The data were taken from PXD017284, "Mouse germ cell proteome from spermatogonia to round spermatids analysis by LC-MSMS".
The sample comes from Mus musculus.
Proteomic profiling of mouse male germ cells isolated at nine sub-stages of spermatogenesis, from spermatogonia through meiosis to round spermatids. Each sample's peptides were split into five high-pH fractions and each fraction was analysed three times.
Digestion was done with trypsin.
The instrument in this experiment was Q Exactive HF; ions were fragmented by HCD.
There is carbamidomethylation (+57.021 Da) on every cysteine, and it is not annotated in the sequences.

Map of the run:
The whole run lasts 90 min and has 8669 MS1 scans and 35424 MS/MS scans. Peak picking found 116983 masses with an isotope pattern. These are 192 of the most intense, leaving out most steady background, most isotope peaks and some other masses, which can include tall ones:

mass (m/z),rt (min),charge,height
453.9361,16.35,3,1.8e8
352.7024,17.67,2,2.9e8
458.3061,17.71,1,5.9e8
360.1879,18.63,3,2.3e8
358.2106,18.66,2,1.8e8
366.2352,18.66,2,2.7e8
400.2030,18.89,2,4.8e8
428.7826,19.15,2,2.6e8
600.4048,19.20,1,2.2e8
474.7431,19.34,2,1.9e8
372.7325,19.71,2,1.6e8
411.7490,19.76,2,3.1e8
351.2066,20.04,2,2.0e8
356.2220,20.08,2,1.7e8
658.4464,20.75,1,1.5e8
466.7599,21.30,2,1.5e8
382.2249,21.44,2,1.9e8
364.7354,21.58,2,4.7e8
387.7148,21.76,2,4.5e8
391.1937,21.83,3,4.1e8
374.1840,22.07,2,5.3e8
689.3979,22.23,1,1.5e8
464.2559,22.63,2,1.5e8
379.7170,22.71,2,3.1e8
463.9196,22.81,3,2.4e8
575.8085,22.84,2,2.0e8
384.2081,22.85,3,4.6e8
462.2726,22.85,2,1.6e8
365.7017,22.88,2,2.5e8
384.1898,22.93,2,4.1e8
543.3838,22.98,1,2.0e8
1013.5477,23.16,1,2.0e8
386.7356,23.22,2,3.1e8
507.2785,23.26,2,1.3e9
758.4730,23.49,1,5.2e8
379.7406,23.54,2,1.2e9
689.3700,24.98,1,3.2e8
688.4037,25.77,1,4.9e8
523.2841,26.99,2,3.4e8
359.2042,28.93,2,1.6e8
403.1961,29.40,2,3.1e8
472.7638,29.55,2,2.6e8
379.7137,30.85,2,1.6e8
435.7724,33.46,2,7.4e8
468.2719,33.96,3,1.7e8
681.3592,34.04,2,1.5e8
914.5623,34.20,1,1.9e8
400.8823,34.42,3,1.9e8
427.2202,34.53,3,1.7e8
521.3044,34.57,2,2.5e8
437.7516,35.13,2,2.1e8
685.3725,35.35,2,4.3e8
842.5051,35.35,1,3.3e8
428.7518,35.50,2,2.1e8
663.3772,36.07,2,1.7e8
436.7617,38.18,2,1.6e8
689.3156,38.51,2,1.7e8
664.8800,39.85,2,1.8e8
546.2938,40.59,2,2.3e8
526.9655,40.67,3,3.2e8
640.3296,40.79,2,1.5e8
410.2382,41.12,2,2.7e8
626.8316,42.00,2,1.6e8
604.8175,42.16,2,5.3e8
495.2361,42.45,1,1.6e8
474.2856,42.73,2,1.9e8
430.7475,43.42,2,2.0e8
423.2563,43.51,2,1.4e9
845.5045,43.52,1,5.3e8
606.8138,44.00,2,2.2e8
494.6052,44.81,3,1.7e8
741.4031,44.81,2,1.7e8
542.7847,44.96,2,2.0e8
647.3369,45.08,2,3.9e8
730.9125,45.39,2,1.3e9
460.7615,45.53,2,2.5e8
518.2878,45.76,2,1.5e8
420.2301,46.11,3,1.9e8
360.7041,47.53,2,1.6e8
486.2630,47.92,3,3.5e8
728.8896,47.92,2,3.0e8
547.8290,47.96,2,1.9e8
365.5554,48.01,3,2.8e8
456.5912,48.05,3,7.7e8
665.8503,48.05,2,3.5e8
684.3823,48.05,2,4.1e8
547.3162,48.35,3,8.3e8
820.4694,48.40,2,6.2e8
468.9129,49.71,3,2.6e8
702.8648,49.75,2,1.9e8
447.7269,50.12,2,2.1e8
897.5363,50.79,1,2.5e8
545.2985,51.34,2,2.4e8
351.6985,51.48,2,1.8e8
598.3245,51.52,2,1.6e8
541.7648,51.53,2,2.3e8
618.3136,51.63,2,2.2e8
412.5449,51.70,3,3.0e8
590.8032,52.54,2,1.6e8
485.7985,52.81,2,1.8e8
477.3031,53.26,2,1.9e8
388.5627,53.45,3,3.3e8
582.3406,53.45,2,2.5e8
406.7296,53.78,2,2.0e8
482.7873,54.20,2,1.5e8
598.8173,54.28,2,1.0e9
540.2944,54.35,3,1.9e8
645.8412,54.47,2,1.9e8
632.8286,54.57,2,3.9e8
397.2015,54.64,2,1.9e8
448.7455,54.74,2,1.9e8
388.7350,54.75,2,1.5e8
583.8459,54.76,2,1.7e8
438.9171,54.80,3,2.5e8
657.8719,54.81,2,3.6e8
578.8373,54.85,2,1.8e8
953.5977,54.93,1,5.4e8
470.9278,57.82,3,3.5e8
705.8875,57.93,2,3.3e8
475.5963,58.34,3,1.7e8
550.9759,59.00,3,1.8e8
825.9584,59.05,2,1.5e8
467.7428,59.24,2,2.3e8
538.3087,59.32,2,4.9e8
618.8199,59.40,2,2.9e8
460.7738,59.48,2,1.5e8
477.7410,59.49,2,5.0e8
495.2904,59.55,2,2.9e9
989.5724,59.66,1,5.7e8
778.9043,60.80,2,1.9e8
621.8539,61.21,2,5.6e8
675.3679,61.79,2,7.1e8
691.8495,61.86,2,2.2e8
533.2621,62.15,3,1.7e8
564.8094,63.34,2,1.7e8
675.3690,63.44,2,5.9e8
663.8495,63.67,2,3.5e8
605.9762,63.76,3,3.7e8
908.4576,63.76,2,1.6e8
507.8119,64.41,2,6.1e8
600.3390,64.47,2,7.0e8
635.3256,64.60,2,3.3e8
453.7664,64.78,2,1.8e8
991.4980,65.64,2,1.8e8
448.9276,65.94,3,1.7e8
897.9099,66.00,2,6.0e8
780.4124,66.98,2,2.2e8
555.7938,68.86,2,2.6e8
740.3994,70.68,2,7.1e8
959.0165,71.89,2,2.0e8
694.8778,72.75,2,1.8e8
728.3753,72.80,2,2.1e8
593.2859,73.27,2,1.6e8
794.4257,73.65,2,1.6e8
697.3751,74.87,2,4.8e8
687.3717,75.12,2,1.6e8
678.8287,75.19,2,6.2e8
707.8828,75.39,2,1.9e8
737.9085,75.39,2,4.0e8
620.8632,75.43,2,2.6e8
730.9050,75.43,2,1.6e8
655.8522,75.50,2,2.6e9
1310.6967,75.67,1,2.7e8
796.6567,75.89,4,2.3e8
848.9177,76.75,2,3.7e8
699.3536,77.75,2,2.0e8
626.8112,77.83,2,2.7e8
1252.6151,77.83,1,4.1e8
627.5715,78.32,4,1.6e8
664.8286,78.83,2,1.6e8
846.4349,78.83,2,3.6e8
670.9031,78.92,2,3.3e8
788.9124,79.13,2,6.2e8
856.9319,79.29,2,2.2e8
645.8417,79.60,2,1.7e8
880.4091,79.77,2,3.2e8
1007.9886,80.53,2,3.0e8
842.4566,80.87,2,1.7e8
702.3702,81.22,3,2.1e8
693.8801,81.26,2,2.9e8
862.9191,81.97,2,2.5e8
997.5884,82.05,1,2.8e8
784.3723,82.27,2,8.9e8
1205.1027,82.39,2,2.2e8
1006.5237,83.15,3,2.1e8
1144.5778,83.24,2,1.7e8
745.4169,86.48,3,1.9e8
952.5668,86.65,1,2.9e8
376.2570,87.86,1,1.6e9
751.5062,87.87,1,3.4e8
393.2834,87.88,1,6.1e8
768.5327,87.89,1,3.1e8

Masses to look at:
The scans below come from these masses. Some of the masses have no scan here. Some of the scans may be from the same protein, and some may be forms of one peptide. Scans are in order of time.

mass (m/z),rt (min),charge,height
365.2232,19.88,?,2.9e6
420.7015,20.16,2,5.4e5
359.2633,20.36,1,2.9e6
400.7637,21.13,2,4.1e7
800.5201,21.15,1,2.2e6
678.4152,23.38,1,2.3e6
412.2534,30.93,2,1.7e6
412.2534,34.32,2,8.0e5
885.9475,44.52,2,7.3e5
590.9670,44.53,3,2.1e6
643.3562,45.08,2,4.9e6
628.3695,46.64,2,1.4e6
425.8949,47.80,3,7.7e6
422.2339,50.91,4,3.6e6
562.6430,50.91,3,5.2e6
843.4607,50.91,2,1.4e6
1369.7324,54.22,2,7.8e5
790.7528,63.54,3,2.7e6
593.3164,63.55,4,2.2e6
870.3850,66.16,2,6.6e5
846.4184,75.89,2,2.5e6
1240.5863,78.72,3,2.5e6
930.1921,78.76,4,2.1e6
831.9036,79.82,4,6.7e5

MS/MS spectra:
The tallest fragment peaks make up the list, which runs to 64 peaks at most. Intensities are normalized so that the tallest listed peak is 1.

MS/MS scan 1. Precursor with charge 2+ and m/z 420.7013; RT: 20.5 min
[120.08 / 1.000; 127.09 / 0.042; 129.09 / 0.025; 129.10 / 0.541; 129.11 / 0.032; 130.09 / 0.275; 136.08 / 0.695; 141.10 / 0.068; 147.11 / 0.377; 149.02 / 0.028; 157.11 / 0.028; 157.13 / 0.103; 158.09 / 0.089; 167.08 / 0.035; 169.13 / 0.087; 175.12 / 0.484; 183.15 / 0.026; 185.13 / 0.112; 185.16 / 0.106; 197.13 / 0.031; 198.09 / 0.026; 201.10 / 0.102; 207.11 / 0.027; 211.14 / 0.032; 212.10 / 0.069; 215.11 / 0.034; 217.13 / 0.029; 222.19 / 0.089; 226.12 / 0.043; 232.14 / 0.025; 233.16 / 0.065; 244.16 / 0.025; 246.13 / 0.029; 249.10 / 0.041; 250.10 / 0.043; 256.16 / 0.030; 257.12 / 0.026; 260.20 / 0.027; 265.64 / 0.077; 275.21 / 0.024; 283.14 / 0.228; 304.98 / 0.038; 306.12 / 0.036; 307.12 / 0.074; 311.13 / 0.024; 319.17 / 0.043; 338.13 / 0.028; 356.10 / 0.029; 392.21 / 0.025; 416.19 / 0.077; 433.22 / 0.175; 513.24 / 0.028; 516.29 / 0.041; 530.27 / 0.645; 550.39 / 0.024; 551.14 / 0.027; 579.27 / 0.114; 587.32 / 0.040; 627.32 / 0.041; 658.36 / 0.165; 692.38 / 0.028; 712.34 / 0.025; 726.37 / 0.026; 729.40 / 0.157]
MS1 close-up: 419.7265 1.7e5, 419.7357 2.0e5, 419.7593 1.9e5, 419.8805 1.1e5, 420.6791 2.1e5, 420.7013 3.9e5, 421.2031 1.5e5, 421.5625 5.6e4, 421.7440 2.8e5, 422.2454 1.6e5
Candidate: FYPNSGR
Match confidence: 98%
Fragment ions:
120.08	immonium F
129.11	immonium R
136.08	immonium Y
157.11	y1-H2O
158.09	y1-NH3
175.12	y1
212.10	int. PN
215.11	y2-NH3
232.14	y2
257.12	y5-NH3^2
265.64	y5^2
283.14	a2
319.17	y3
416.19	y4-NH3
433.22	y4
513.24	y5-NH3
530.27	y5

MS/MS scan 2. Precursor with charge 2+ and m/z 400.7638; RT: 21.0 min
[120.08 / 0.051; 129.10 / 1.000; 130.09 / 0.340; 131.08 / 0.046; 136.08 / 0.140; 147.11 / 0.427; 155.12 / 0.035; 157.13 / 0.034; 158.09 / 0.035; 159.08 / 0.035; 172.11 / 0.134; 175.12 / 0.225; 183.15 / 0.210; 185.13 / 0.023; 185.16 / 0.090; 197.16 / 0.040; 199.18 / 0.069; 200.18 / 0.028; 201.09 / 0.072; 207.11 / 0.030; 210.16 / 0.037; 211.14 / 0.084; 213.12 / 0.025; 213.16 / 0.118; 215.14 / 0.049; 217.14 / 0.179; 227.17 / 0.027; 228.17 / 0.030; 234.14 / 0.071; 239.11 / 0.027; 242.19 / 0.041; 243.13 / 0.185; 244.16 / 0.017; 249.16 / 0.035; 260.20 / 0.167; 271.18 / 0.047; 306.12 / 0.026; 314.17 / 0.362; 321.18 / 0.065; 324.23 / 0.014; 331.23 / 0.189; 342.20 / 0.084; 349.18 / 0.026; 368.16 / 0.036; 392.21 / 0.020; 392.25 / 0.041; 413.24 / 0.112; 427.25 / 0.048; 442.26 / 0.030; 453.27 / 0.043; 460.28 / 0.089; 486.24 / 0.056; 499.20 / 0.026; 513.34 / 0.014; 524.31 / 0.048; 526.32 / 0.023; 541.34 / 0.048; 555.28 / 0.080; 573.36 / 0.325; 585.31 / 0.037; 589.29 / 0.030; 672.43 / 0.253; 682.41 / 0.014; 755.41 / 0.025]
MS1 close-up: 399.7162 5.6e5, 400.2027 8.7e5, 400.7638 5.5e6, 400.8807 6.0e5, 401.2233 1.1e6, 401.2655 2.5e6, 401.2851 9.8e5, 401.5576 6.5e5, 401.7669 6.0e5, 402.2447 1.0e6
Candidate: KVLEALK
Match confidence: 99%
Fragment ions:
129.10	y1-H2O
130.09	y1-NH3
147.11	y1
200.18	a2
210.16	b2-H2O
211.14	b2-NH3
228.17	b2
242.19	y2-H2O
260.20	y2
314.17	int. LEA
324.23	b3-NH3
331.23	y3
342.20	int. VLE
392.25	p-NH3^2
413.24	int. VLEA
427.25	int. LEAL
442.26	y4-H2O
453.27	b4-NH3
460.28	y4
513.34	a5
524.31	b5-NH3
541.34	b5
573.36	y5
672.43	y6

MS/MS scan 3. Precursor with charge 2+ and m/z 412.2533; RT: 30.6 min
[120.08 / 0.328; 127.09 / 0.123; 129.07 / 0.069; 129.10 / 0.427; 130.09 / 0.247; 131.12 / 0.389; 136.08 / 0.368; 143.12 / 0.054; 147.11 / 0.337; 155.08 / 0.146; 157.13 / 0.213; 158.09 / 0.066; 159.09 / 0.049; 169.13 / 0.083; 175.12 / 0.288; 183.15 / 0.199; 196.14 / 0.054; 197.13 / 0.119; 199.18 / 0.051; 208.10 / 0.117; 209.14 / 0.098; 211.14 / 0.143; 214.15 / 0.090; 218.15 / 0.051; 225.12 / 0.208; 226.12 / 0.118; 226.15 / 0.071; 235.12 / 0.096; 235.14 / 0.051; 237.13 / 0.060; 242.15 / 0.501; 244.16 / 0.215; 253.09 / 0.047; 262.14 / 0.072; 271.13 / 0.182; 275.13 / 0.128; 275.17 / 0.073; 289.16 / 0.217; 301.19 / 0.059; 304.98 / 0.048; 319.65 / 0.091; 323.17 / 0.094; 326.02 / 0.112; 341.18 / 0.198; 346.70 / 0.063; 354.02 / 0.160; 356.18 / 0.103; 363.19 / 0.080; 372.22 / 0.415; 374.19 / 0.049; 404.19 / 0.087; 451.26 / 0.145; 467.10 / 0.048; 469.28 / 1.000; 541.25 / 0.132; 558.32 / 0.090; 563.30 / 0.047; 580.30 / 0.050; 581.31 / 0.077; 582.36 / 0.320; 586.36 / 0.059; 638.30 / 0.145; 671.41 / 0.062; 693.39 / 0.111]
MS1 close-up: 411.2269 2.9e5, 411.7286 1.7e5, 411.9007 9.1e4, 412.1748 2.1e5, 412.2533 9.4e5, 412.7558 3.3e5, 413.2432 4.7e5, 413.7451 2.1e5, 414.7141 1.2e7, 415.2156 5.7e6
Candidate: LQLPPGAK
Match confidence: 99%
Fragment ions:
129.10	y1-H2O
130.09	y1-NH3
147.11	y1
214.15	a2
218.15	y2
225.12	b2-NH3
226.12	int. PGA
235.14	y5^2
242.15	b2
275.17	y3
323.17	int. PPGA
372.22	y4
469.28	y5
582.36	y6
693.39	y7-NH3

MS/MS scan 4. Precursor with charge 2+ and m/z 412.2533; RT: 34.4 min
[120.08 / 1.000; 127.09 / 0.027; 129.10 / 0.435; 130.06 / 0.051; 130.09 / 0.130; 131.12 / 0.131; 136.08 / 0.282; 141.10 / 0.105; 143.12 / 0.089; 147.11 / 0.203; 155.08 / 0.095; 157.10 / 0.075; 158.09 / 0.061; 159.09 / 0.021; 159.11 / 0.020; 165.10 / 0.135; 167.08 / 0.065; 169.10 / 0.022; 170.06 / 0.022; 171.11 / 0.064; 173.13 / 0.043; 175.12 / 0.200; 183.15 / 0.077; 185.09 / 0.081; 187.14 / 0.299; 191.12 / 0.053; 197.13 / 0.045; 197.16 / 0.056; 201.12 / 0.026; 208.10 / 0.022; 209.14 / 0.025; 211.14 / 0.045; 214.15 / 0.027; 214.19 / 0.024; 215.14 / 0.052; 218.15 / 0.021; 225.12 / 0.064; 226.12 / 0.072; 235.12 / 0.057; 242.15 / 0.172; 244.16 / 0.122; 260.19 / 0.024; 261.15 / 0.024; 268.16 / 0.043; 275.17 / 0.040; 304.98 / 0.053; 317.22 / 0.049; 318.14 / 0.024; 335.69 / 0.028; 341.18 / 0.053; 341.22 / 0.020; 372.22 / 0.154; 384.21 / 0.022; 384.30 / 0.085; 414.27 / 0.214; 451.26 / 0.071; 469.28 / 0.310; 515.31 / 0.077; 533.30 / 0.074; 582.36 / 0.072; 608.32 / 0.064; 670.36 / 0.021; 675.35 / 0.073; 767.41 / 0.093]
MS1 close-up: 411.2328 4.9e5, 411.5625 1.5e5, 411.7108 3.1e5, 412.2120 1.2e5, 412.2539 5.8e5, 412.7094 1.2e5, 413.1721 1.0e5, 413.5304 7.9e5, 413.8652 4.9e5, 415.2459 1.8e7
Same precursor as scan 3, but 4 min later. Shared peaks include scan 3's b2, y1, y2, y3, y4, y5 and y6.
Candidate: LQLPPGAK
Match confidence: 99%
Fragment ions:
129.10	y1-H2O
130.09	y1-NH3
147.11	y1
201.12	y2-NH3
214.15	a2
218.15	y2
225.12	b2-NH3
242.15	b2
275.17	y3
372.22	y4
469.28	y5
582.36	y6
Apparently also in the isolation window: FCTPGLK (2+), giving y2 260.19, y3 317.22, y4 414.27, y5 515.31, y6 675.35

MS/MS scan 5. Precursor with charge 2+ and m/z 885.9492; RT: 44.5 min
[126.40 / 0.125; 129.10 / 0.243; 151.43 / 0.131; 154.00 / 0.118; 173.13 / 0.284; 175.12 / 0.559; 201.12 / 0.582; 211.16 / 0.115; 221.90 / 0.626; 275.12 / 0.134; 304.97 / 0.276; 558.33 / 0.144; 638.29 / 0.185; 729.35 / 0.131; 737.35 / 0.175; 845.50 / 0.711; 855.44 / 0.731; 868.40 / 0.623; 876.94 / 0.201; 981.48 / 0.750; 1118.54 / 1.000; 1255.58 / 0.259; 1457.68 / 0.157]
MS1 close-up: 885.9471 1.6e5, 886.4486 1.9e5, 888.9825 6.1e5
Candidate: SLITTHHLMVYGNER
Match confidence: 99%
Fragment ions:
173.13	a2
175.12	y1
201.12	b2
275.12	int. HH
638.29	y5
729.35	y12^2
737.35	y6
868.40	y7
876.94	p-H2O^2
981.48	y8
1118.54	y9
1457.68	y12

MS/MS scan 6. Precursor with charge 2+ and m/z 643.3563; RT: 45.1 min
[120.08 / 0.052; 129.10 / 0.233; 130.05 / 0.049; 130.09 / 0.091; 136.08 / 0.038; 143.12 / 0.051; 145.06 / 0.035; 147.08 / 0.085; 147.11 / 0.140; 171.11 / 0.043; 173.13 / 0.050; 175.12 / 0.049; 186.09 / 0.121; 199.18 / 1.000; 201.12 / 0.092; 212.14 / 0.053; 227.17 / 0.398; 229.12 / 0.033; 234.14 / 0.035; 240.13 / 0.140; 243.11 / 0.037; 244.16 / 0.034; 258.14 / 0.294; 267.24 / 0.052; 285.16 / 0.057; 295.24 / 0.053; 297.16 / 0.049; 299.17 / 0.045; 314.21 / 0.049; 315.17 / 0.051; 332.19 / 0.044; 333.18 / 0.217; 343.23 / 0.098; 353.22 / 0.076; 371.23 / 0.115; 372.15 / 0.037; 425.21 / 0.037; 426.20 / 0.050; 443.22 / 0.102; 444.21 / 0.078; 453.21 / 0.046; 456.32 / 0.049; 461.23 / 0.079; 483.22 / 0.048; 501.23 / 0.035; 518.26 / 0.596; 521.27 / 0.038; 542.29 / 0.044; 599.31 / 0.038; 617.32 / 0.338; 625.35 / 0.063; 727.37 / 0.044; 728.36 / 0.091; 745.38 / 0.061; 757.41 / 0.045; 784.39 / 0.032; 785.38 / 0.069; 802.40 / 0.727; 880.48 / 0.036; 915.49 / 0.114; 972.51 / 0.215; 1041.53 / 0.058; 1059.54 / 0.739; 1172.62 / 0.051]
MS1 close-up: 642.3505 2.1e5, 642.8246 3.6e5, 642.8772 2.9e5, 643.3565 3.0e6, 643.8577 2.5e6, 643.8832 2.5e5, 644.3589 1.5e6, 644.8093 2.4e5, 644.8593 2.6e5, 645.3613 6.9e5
Candidate: LLSGLGQVGQGEK
Match confidence: 99%
Fragment ions:
129.10	y1-H2O
130.09	y1-NH3
143.12	int. GL-CO
145.06	int. SG
147.11	y1
171.11	int. GL
173.13	int. LS-CO
186.09	int. GQ
199.18	a2
201.12	int. LS
227.17	b2
243.11	int. GQG
258.14	y2-H2O
285.16	int. GQV
299.17	int. LGQ
314.21	b3
315.17	y3-H2O
333.18	y3
343.23	a4
353.22	b4-H2O
371.23	b4
372.15	int. GQGE
443.22	y4-H2O
444.21	y4-NH3
461.23	y4
501.23	y5-NH3
518.26	y5
521.27	y11-H2O^2
599.31	y6-H2O
617.32	y6
727.37	y7-H2O
728.36	y7-NH3
745.38	y7
784.39	y8-H2O
785.38	y8-NH3
802.40	y8
915.49	y9
972.51	y10
1041.53	y11-H2O
1059.54	y11
1172.62	y12

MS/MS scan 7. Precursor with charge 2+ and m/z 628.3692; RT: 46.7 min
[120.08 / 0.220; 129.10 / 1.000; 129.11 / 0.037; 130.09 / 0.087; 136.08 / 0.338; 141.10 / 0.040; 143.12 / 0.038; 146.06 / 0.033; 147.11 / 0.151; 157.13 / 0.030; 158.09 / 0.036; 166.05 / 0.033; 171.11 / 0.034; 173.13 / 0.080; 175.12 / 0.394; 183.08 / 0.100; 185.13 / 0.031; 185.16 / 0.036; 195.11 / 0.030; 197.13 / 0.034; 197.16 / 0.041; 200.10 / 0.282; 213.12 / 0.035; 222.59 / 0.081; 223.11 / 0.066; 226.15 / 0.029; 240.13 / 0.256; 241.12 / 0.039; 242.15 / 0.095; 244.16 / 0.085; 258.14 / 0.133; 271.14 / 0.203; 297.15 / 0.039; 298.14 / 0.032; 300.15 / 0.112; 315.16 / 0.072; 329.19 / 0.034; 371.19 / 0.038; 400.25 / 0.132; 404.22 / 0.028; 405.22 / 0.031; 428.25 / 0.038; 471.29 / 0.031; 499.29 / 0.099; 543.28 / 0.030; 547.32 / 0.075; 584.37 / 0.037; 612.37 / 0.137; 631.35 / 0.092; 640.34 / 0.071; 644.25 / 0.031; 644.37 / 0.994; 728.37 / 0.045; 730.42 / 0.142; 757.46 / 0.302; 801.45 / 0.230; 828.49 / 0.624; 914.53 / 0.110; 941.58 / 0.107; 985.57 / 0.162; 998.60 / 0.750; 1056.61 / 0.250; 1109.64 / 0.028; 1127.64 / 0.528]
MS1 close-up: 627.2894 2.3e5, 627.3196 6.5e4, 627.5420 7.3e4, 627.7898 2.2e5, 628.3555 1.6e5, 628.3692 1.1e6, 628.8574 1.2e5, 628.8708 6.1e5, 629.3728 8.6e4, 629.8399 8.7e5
Candidate: KEGLALPSTLAR
Match confidence: 99%
Fragment ions:
129.11	immonium R
143.12	int. GL-CO
157.13	int. LA-CO
158.09	y1-NH3
171.11	int. GL
175.12	y1
185.13	int. LA
240.13	b2-H2O
241.12	b2-NH3
242.15	int. GLA
258.14	b2
297.15	b3-H2O
298.14	b3-NH3
300.15	int. EGL
315.16	b3
371.19	int. EGLA
400.25	a4
428.25	b4
471.29	y9^2
499.29	b5
547.32	y5
584.37	a6
612.37	b6
644.37	y6
757.46	y7
828.49	y8
941.58	y9
998.60	y10
1109.64	y11-H2O
1127.64	y11

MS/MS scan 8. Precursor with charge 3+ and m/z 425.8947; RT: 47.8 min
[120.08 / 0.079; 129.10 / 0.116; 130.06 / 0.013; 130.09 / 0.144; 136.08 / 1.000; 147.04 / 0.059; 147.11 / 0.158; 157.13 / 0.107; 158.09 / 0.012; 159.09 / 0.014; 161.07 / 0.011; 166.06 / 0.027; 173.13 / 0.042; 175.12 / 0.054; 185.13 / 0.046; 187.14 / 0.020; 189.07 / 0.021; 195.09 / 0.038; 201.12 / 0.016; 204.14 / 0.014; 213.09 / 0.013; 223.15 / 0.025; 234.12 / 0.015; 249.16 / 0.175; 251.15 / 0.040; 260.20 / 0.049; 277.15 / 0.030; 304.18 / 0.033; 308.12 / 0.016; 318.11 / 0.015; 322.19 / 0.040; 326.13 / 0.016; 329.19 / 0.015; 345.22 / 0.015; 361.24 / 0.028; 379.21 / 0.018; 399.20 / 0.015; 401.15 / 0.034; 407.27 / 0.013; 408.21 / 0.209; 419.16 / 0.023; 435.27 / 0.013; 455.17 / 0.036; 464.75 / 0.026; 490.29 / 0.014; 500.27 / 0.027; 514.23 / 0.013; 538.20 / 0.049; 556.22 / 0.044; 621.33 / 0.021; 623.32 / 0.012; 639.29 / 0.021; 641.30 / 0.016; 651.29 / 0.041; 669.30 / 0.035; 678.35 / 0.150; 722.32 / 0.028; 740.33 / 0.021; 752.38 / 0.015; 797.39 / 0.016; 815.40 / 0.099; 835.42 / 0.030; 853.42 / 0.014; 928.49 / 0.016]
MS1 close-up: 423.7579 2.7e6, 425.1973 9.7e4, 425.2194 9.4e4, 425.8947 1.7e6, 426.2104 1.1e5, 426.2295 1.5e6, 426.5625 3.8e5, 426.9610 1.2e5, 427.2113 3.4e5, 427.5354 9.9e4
Candidate: YLAIHGMETIK
Match confidence: 99%
Fragment ions:
129.10	y1-H2O
130.09	y1-NH3
136.08	immonium Y
147.11	y1
157.13	int. LA-CO
161.07	int. GM-CO
185.13	int. LA
189.07	int. GM
195.09	int. HG
223.15	int. IH-CO
249.16	a2
251.15	int. IH
260.20	y2
277.15	b2
318.11	int. GME
322.19	int. AIH
326.13	int. HGM
361.24	y3
379.21	int. AIHG
399.20	y7-H2O^2
408.21	y7^2
419.16	int. GMET
435.27	int. LAIH
455.17	int. HGME
464.75	y8^2
490.29	y4
500.27	y9^2
621.33	y5
678.35	y6
797.39	y7-H2O
815.40	y7
928.49	y8

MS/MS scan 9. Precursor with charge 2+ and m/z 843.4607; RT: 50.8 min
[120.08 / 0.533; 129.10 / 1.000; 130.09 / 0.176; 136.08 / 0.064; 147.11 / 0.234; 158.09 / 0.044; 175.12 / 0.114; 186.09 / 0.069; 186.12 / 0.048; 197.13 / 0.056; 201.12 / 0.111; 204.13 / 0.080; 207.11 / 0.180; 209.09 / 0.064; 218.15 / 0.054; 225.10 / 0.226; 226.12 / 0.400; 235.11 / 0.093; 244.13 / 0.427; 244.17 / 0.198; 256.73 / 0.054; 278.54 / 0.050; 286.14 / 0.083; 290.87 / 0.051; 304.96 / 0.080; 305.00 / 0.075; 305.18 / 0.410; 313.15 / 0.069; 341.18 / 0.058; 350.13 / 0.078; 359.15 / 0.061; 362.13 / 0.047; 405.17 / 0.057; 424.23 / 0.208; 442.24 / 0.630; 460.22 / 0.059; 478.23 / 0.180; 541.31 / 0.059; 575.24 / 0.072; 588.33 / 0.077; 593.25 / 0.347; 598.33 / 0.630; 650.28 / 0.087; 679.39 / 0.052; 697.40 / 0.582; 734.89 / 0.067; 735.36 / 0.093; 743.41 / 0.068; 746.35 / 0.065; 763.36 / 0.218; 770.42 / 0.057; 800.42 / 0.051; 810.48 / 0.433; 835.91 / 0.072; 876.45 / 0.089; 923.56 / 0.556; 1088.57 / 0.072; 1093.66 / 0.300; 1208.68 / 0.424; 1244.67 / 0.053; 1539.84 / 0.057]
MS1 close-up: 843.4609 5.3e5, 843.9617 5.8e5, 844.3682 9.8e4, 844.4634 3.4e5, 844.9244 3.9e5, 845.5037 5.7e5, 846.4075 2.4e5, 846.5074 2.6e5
Candidate: FSDKDGLLIVGVHSAK
Match confidence: 99%
Fragment ions:
120.08	immonium F
129.10	y1-H2O
130.09	y1-NH3
147.11	y1
201.12	y2-NH3
207.11	a2
218.15	y2
225.10	int. HS
235.11	b2
244.13	int. DK
286.14	int. DGL
305.18	y3
350.13	b3
359.15	int. DKD
424.23	y4-H2O
442.24	y4
460.22	b4-H2O
478.23	b4
541.31	y5
575.24	b5-H2O
593.25	b5
598.33	y6
650.28	b6
679.39	y7-H2O
697.40	y7
734.89	b14^2
735.36	a7
763.36	b7
770.42	b15^2
810.48	y8
876.45	b8
923.56	y9
1088.57	b10
1093.66	y11
1208.68	y12
1244.67	b12

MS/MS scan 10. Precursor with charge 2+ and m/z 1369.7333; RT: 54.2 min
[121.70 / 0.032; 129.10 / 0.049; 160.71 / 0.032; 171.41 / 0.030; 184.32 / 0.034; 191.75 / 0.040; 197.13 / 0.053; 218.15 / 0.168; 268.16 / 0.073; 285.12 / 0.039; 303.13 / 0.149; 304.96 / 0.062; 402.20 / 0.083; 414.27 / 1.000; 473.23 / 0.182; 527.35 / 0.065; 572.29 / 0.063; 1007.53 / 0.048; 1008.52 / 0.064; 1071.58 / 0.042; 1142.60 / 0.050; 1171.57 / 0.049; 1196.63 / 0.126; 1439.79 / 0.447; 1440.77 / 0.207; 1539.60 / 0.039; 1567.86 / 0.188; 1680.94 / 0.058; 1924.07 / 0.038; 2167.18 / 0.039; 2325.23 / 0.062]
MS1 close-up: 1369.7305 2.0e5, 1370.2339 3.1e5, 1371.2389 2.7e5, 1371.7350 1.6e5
Candidate: STNVAVDSGGGLLKPTVASQNQSLPVAK
Match confidence: 90%
Fragment ions:
129.10	y1-H2O
197.13	int. PV
218.15	y2
268.16	int. PVA
285.12	b3-H2O
303.13	b3
402.20	b4
414.27	y4
473.23	b5
527.35	y5
572.29	b6
1071.58	y10
1142.60	y11
1171.57	b13
1439.79	y14
1567.86	y15
1680.94	y16
2167.18	y22
2325.23	b24

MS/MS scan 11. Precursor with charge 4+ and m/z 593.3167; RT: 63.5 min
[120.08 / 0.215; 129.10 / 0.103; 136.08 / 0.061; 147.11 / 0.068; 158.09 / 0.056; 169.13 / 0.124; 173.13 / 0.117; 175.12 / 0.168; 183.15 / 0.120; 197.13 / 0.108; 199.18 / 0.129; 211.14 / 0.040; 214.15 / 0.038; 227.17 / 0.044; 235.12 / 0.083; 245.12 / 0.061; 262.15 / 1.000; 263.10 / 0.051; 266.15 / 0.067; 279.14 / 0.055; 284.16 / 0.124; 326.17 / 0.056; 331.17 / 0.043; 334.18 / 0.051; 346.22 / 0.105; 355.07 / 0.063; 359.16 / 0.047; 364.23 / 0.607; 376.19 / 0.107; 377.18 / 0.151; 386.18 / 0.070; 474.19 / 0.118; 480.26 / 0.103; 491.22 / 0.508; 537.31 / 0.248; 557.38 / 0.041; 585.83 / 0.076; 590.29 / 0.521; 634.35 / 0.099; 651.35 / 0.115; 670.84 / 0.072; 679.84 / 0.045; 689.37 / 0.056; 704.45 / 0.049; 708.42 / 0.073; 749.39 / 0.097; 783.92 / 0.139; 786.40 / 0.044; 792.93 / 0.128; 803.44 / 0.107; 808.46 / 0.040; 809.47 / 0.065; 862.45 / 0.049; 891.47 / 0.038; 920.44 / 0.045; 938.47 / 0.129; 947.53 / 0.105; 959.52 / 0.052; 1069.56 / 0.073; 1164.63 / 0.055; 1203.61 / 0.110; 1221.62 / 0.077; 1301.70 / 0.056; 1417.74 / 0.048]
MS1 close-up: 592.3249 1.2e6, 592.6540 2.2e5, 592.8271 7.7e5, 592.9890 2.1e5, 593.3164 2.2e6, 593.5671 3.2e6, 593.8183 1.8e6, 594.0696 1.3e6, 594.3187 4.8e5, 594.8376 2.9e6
Candidate: LIHPIDNITFHPVSPVVNN[+0.9840]SR
Match confidence: 90%
Other contenders: LIHPIDNITFHPVSPVVN[+0.9840]NSR [5%]
Too few site-determining ions to place the modification firmly.
Fragment ions for the first candidate:
120.08	immonium F
158.09	y1-NH3
169.13	int. PV-CO
175.12	y1
183.15	int. PI-CO
197.13	int. PV
199.18	a2
211.14	int. PI
227.17	b2
235.12	int. HP
245.12	y2-NH3
262.15	y2
266.15	int. PVS-H2O
284.16	int. PVS
326.17	int. PID
346.22	b3-H2O
359.16	y3-H2O
364.23	b3
377.18	y3
386.18	int. TFH
474.19	y4-NH3
491.22	y4
590.29	y5
651.35	b11^2
783.92	b14-H2O^2
786.40	y7
792.93	b14^2
803.44	b7
1069.56	y10
1164.63	b10
1301.70	b11

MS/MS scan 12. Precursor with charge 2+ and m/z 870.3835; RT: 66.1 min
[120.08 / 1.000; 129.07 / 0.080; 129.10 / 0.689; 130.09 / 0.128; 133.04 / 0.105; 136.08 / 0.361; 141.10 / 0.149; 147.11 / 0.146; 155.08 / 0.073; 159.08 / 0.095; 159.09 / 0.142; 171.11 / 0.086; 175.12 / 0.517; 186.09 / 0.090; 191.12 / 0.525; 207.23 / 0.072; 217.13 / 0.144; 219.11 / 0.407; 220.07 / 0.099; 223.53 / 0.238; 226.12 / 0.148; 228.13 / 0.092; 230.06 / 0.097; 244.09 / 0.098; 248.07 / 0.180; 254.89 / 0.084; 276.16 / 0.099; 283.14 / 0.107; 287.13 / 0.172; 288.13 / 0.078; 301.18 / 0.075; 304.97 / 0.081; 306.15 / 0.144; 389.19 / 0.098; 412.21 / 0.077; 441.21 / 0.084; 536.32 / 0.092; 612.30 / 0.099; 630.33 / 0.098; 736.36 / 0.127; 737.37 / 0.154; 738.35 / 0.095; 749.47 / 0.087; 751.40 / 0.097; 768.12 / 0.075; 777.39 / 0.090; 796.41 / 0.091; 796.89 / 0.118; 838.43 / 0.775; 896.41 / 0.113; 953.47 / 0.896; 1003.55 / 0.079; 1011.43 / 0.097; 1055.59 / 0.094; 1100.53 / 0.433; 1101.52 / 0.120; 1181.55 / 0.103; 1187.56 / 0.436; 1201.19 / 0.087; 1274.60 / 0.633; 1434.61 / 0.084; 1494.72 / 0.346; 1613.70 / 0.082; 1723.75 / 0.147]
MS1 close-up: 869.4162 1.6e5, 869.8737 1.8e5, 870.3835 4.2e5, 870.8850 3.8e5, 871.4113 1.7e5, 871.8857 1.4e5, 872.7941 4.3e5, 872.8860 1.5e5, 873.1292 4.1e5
Candidate: AFSCSSFN[+0.9840]SNTFLTR
Match confidence: 99%
Fragment ions:
120.08	immonium F
133.04	immonium C(cam)
175.12	y1
191.12	a2
219.11	b2
220.07	int. SC-CO
230.06	int. SC-H2O
248.07	int. SC
276.16	y2
288.13	b3-H2O
306.15	b3
536.32	y4
751.40	y6
838.43	y7
953.47	y8
1100.53	y9
1187.56	y10
1274.60	y11
1434.61	y12

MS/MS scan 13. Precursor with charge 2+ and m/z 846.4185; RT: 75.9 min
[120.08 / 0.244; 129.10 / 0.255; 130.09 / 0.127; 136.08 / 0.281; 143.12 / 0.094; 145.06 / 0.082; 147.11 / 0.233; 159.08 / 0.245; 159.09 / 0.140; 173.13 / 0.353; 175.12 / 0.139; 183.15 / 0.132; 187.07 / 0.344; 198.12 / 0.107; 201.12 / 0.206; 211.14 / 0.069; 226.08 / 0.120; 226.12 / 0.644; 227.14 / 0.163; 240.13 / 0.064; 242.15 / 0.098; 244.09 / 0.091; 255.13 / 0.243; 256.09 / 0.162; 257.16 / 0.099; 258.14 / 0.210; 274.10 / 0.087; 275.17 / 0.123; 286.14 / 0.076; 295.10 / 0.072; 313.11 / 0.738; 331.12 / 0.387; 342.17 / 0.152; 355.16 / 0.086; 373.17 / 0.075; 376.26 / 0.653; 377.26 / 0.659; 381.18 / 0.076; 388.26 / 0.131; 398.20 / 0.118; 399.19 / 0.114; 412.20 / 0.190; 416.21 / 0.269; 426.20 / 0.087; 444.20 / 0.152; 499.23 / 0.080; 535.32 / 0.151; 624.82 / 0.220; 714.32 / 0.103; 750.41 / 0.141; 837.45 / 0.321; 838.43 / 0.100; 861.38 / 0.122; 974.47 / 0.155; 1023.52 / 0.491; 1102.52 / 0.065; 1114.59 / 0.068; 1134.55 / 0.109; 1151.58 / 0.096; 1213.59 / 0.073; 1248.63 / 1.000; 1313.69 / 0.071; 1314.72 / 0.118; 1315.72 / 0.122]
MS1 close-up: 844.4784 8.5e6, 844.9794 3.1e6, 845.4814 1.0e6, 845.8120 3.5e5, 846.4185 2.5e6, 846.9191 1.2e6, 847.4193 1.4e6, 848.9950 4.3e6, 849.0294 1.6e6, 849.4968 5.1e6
Candidate: DASGLPQWSSQFLQK
Match confidence: 99%
Fragment ions:
120.08	immonium F
129.10	y1-H2O
130.09	y1-NH3
145.06	int. SG
147.11	y1
159.08	a2
159.09	immonium W
183.15	int. LP-CO
187.07	b2
198.12	int. PQ-CO
211.14	int. LP
226.12	int. PQ
242.15	int. LQ
256.09	b3-H2O
257.16	y2-H2O
258.14	y2-NH3
274.10	b3
275.17	y2
313.11	b4-H2O
331.12	b4
388.26	y3
412.20	int. PQW
426.20	b5-H2O
499.23	int. PQWS
535.32	y4
624.82	y10^2
714.32	int. PQWSSQ
750.41	y6
837.45	y7
1023.52	y8
1134.55	y9-NH3
1151.58	y9
1248.63	y10

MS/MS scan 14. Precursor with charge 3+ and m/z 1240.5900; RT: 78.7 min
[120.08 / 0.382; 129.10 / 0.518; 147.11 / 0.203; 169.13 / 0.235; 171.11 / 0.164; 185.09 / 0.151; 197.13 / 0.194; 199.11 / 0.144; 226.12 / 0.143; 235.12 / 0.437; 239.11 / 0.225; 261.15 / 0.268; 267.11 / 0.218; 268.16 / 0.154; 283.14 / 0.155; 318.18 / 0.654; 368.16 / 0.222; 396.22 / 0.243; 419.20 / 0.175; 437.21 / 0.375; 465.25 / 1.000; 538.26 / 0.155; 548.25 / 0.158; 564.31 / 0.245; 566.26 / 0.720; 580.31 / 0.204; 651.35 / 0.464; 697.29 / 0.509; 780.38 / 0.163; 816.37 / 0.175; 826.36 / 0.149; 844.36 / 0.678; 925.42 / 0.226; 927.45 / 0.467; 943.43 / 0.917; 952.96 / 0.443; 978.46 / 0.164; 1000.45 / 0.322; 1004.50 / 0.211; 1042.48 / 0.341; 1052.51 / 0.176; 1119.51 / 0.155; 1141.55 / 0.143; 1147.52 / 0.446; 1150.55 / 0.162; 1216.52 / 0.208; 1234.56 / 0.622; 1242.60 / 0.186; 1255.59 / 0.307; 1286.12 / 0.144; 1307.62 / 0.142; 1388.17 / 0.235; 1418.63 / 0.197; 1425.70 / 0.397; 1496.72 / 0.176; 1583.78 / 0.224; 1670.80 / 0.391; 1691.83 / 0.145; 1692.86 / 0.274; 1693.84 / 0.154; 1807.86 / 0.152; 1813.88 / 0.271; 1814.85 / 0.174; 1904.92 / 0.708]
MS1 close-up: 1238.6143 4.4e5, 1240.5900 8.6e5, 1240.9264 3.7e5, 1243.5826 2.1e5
Candidate: TPTHEMFVGFSPSPVAQPHSSAGLNVDFESVFGNK as its M+2 isotope
Match confidence: 99%
Fragment ions:
120.08	immonium F
129.10	y1-H2O
147.11	y1
169.13	int. PV-CO
171.11	a2
185.09	int. SP
197.13	int. PV
199.11	b2
226.12	int. QP
235.12	int. PH
239.11	int. TH
261.15	y2
267.11	int. HE
268.16	int. PVA
318.18	y3
368.16	int. THE
396.22	int. PVAQ
419.20	b4-H2O
437.21	b4
465.25	y4
538.26	a5
548.25	b5-H2O
564.31	y5
566.26	b5
580.31	int. PSPVAQ
651.35	y6
697.29	b6
780.38	y7
816.37	a7
826.36	b7-H2O
844.36	b7
925.42	b8-H2O
927.45	y8
943.43	b8
952.96	y18^2
1000.45	b9
1042.48	y9
1052.51	y20^2
1141.55	y10
1147.52	b10
1234.56	b11
1242.60	y24^2
1255.59	y11
1286.12	y25^2
1388.17	y27^2
1418.63	b13
1425.70	y13
1496.72	y14
1583.78	y15
1670.80	y16
1807.86	y17
1813.88	b17
1904.92	y18

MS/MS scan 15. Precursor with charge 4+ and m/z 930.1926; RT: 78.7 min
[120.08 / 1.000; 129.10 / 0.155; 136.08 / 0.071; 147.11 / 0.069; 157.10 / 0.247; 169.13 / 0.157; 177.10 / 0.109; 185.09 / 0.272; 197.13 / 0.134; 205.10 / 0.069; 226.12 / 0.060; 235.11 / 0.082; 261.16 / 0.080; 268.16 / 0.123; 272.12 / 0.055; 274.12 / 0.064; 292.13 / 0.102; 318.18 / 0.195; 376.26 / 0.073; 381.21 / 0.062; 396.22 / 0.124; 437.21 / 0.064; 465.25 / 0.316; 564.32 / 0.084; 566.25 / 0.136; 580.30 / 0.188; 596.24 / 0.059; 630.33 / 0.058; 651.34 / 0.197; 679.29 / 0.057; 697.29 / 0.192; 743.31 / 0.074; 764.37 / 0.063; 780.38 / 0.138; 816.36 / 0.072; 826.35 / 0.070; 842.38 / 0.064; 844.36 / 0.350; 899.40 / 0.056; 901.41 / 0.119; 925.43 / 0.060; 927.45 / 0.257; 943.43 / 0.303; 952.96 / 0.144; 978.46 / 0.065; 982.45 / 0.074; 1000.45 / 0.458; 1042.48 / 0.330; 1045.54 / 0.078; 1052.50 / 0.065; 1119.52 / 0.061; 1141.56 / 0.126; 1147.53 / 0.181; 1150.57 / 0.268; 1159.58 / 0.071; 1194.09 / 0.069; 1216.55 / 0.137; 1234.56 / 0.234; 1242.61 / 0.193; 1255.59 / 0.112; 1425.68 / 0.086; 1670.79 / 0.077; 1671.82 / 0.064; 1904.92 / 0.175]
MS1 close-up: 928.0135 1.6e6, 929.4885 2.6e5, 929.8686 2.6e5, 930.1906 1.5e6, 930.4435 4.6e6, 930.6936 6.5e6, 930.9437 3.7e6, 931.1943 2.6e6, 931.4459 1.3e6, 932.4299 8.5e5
Candidate: TPTHEMFVGFSPSPVAQPHSSAGLNVDFESVFGNK
Match confidence: 99%
Fragment ions:
120.08	immonium F
129.10	y1-H2O
147.11	y1
157.10	int. VG
169.13	int. PV-CO
177.10	int. GF-CO
185.09	int. SP
197.13	int. PV
205.10	int. GF
226.12	int. QP
261.16	y2
268.16	int. PVA
272.12	int. SPS
274.12	int. GFS-H2O
292.13	int. GFS
318.18	y3
381.21	int. PSPV
396.22	int. PVAQ
437.21	b4
465.25	y4
564.32	y5
566.25	b5
596.24	int. PTHEM
630.33	int. PVAQPH
651.34	y6
679.29	b6-H2O
697.29	b6
743.31	int. PTHEMF
780.38	y7
816.36	a7
826.35	b7-H2O
844.36	b7
925.43	b8-H2O
927.45	y8
943.43	b8
952.96	y18^2
982.45	b9-H2O
1000.45	b9
1042.48	y9
1052.50	y20^2
1119.52	a10
1141.56	y10
1147.53	b10
1150.57	y22^2
1194.09	y23^2
1216.55	b11-H2O
1234.56	b11
1242.61	y24^2
1255.59	y11
1425.68	y13
1670.79	y16
1904.92	y18

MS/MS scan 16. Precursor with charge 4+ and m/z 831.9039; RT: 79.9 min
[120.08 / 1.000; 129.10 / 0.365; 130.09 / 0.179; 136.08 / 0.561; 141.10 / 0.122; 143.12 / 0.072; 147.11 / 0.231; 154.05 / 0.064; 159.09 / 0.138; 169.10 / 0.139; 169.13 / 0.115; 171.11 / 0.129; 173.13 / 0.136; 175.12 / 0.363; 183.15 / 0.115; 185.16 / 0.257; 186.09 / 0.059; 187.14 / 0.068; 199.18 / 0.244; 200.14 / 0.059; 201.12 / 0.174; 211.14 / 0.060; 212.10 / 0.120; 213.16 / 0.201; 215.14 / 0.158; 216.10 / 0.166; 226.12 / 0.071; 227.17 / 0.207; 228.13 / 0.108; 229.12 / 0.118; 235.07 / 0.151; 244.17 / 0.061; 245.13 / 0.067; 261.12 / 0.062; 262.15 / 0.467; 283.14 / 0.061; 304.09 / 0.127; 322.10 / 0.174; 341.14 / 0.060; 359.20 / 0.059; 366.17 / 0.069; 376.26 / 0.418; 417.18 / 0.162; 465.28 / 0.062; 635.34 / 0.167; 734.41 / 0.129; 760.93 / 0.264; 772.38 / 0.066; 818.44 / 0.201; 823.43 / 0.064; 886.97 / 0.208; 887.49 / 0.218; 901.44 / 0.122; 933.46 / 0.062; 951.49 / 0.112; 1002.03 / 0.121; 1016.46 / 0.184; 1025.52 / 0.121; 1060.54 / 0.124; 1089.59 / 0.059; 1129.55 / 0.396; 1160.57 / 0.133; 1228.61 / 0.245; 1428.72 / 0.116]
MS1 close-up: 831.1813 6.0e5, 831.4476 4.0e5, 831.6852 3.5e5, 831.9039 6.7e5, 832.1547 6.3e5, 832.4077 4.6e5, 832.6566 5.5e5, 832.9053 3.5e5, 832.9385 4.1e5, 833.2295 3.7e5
Candidate: LDHNTNYFAEAFEHN[+0.9840]GRPYSLLVYIPSR
Match confidence: 90%
Fragment ions:
120.08	immonium F
136.08	immonium Y
175.12	y1
201.12	a2
228.13	y4-NH3^2
229.12	b2
245.13	y2-NH3
262.15	y2
359.20	y3
366.17	b3
635.34	y5
734.41	y6
760.93	y13^2
818.44	y14^2
886.97	y15^2
951.49	y16^2
1060.54	y18^2
1160.57	y20^2

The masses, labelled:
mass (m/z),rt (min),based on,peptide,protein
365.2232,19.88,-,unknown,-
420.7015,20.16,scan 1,FYPNSGR,Mia2
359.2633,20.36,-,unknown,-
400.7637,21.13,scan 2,KVLEALK,Pcna (or a close relative)
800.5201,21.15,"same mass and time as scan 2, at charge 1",KVLEALK,Pcna (or a close relative)
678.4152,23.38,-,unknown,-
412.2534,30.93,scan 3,LQLPPGAK,Nhlrc2
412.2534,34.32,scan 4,LQLPPGAK,Nhlrc2
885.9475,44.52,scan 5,SLITTHHLMVYGNER,Picalm
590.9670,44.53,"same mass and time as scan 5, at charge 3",SLITTHHLMVYGNER,Picalm
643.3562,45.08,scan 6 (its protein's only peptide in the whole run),LLSGLGQVGQGEK,Mms22l (rests on one peptide)
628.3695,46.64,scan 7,KEGLALPSTLAR,Rfc3
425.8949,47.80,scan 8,YLAIHGMETIK,Znf346
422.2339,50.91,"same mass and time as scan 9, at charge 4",FSDKDGLLIVGVHSAK,Nhlrc2
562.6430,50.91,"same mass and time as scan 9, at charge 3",FSDKDGLLIVGVHSAK,Nhlrc2
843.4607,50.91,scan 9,FSDKDGLLIVGVHSAK,Nhlrc2
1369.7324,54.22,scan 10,STNVAVDSGGGLLKPTVASQNQSLPVAK,a variant or close relative of Picalm
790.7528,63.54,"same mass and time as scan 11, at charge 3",LIHPIDNITFHPVSPVVNN[+0.9840]SR (site uncertain),Hmces
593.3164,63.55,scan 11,LIHPIDNITFHPVSPVVNN[+0.9840]SR (site uncertain),Hmces
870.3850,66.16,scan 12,AFSCSSFN[+0.9840]SNTFLTR,Rangap1
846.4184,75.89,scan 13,DASGLPQWSSQFLQK,Hmces
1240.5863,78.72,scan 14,TPTHEMFVGFSPSPVAQPHSSAGLNVDFESVFGNK as its M+2 isotope,Picalm
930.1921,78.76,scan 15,TPTHEMFVGFSPSPVAQPHSSAGLNVDFESVFGNK,Picalm
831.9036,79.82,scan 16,LDHNTNYFAEAFEHN[+0.9840]GRPYSLLVYIPSR,Gbe1

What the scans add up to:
- Scans 3, 4 and 9: 2 peptides of NHL repeat-containing protein 2 (Nhlrc2, Q8BZW8). These scans cover residues 107-122 and 619-626 of its 725 residues.
- Scans 5, 10, 14 and 15: 3 peptides of Phosphatidylinositol-binding clathrin assembly protein (Picalm, Q7M6Y3) or of its close relatives.
- Scans 11 and 13: 2 peptides of Abasic site processing protein HMCES (Hmces, Q8R1M0). These scans cover residues 239-259 and 306-320 of its 353 residues.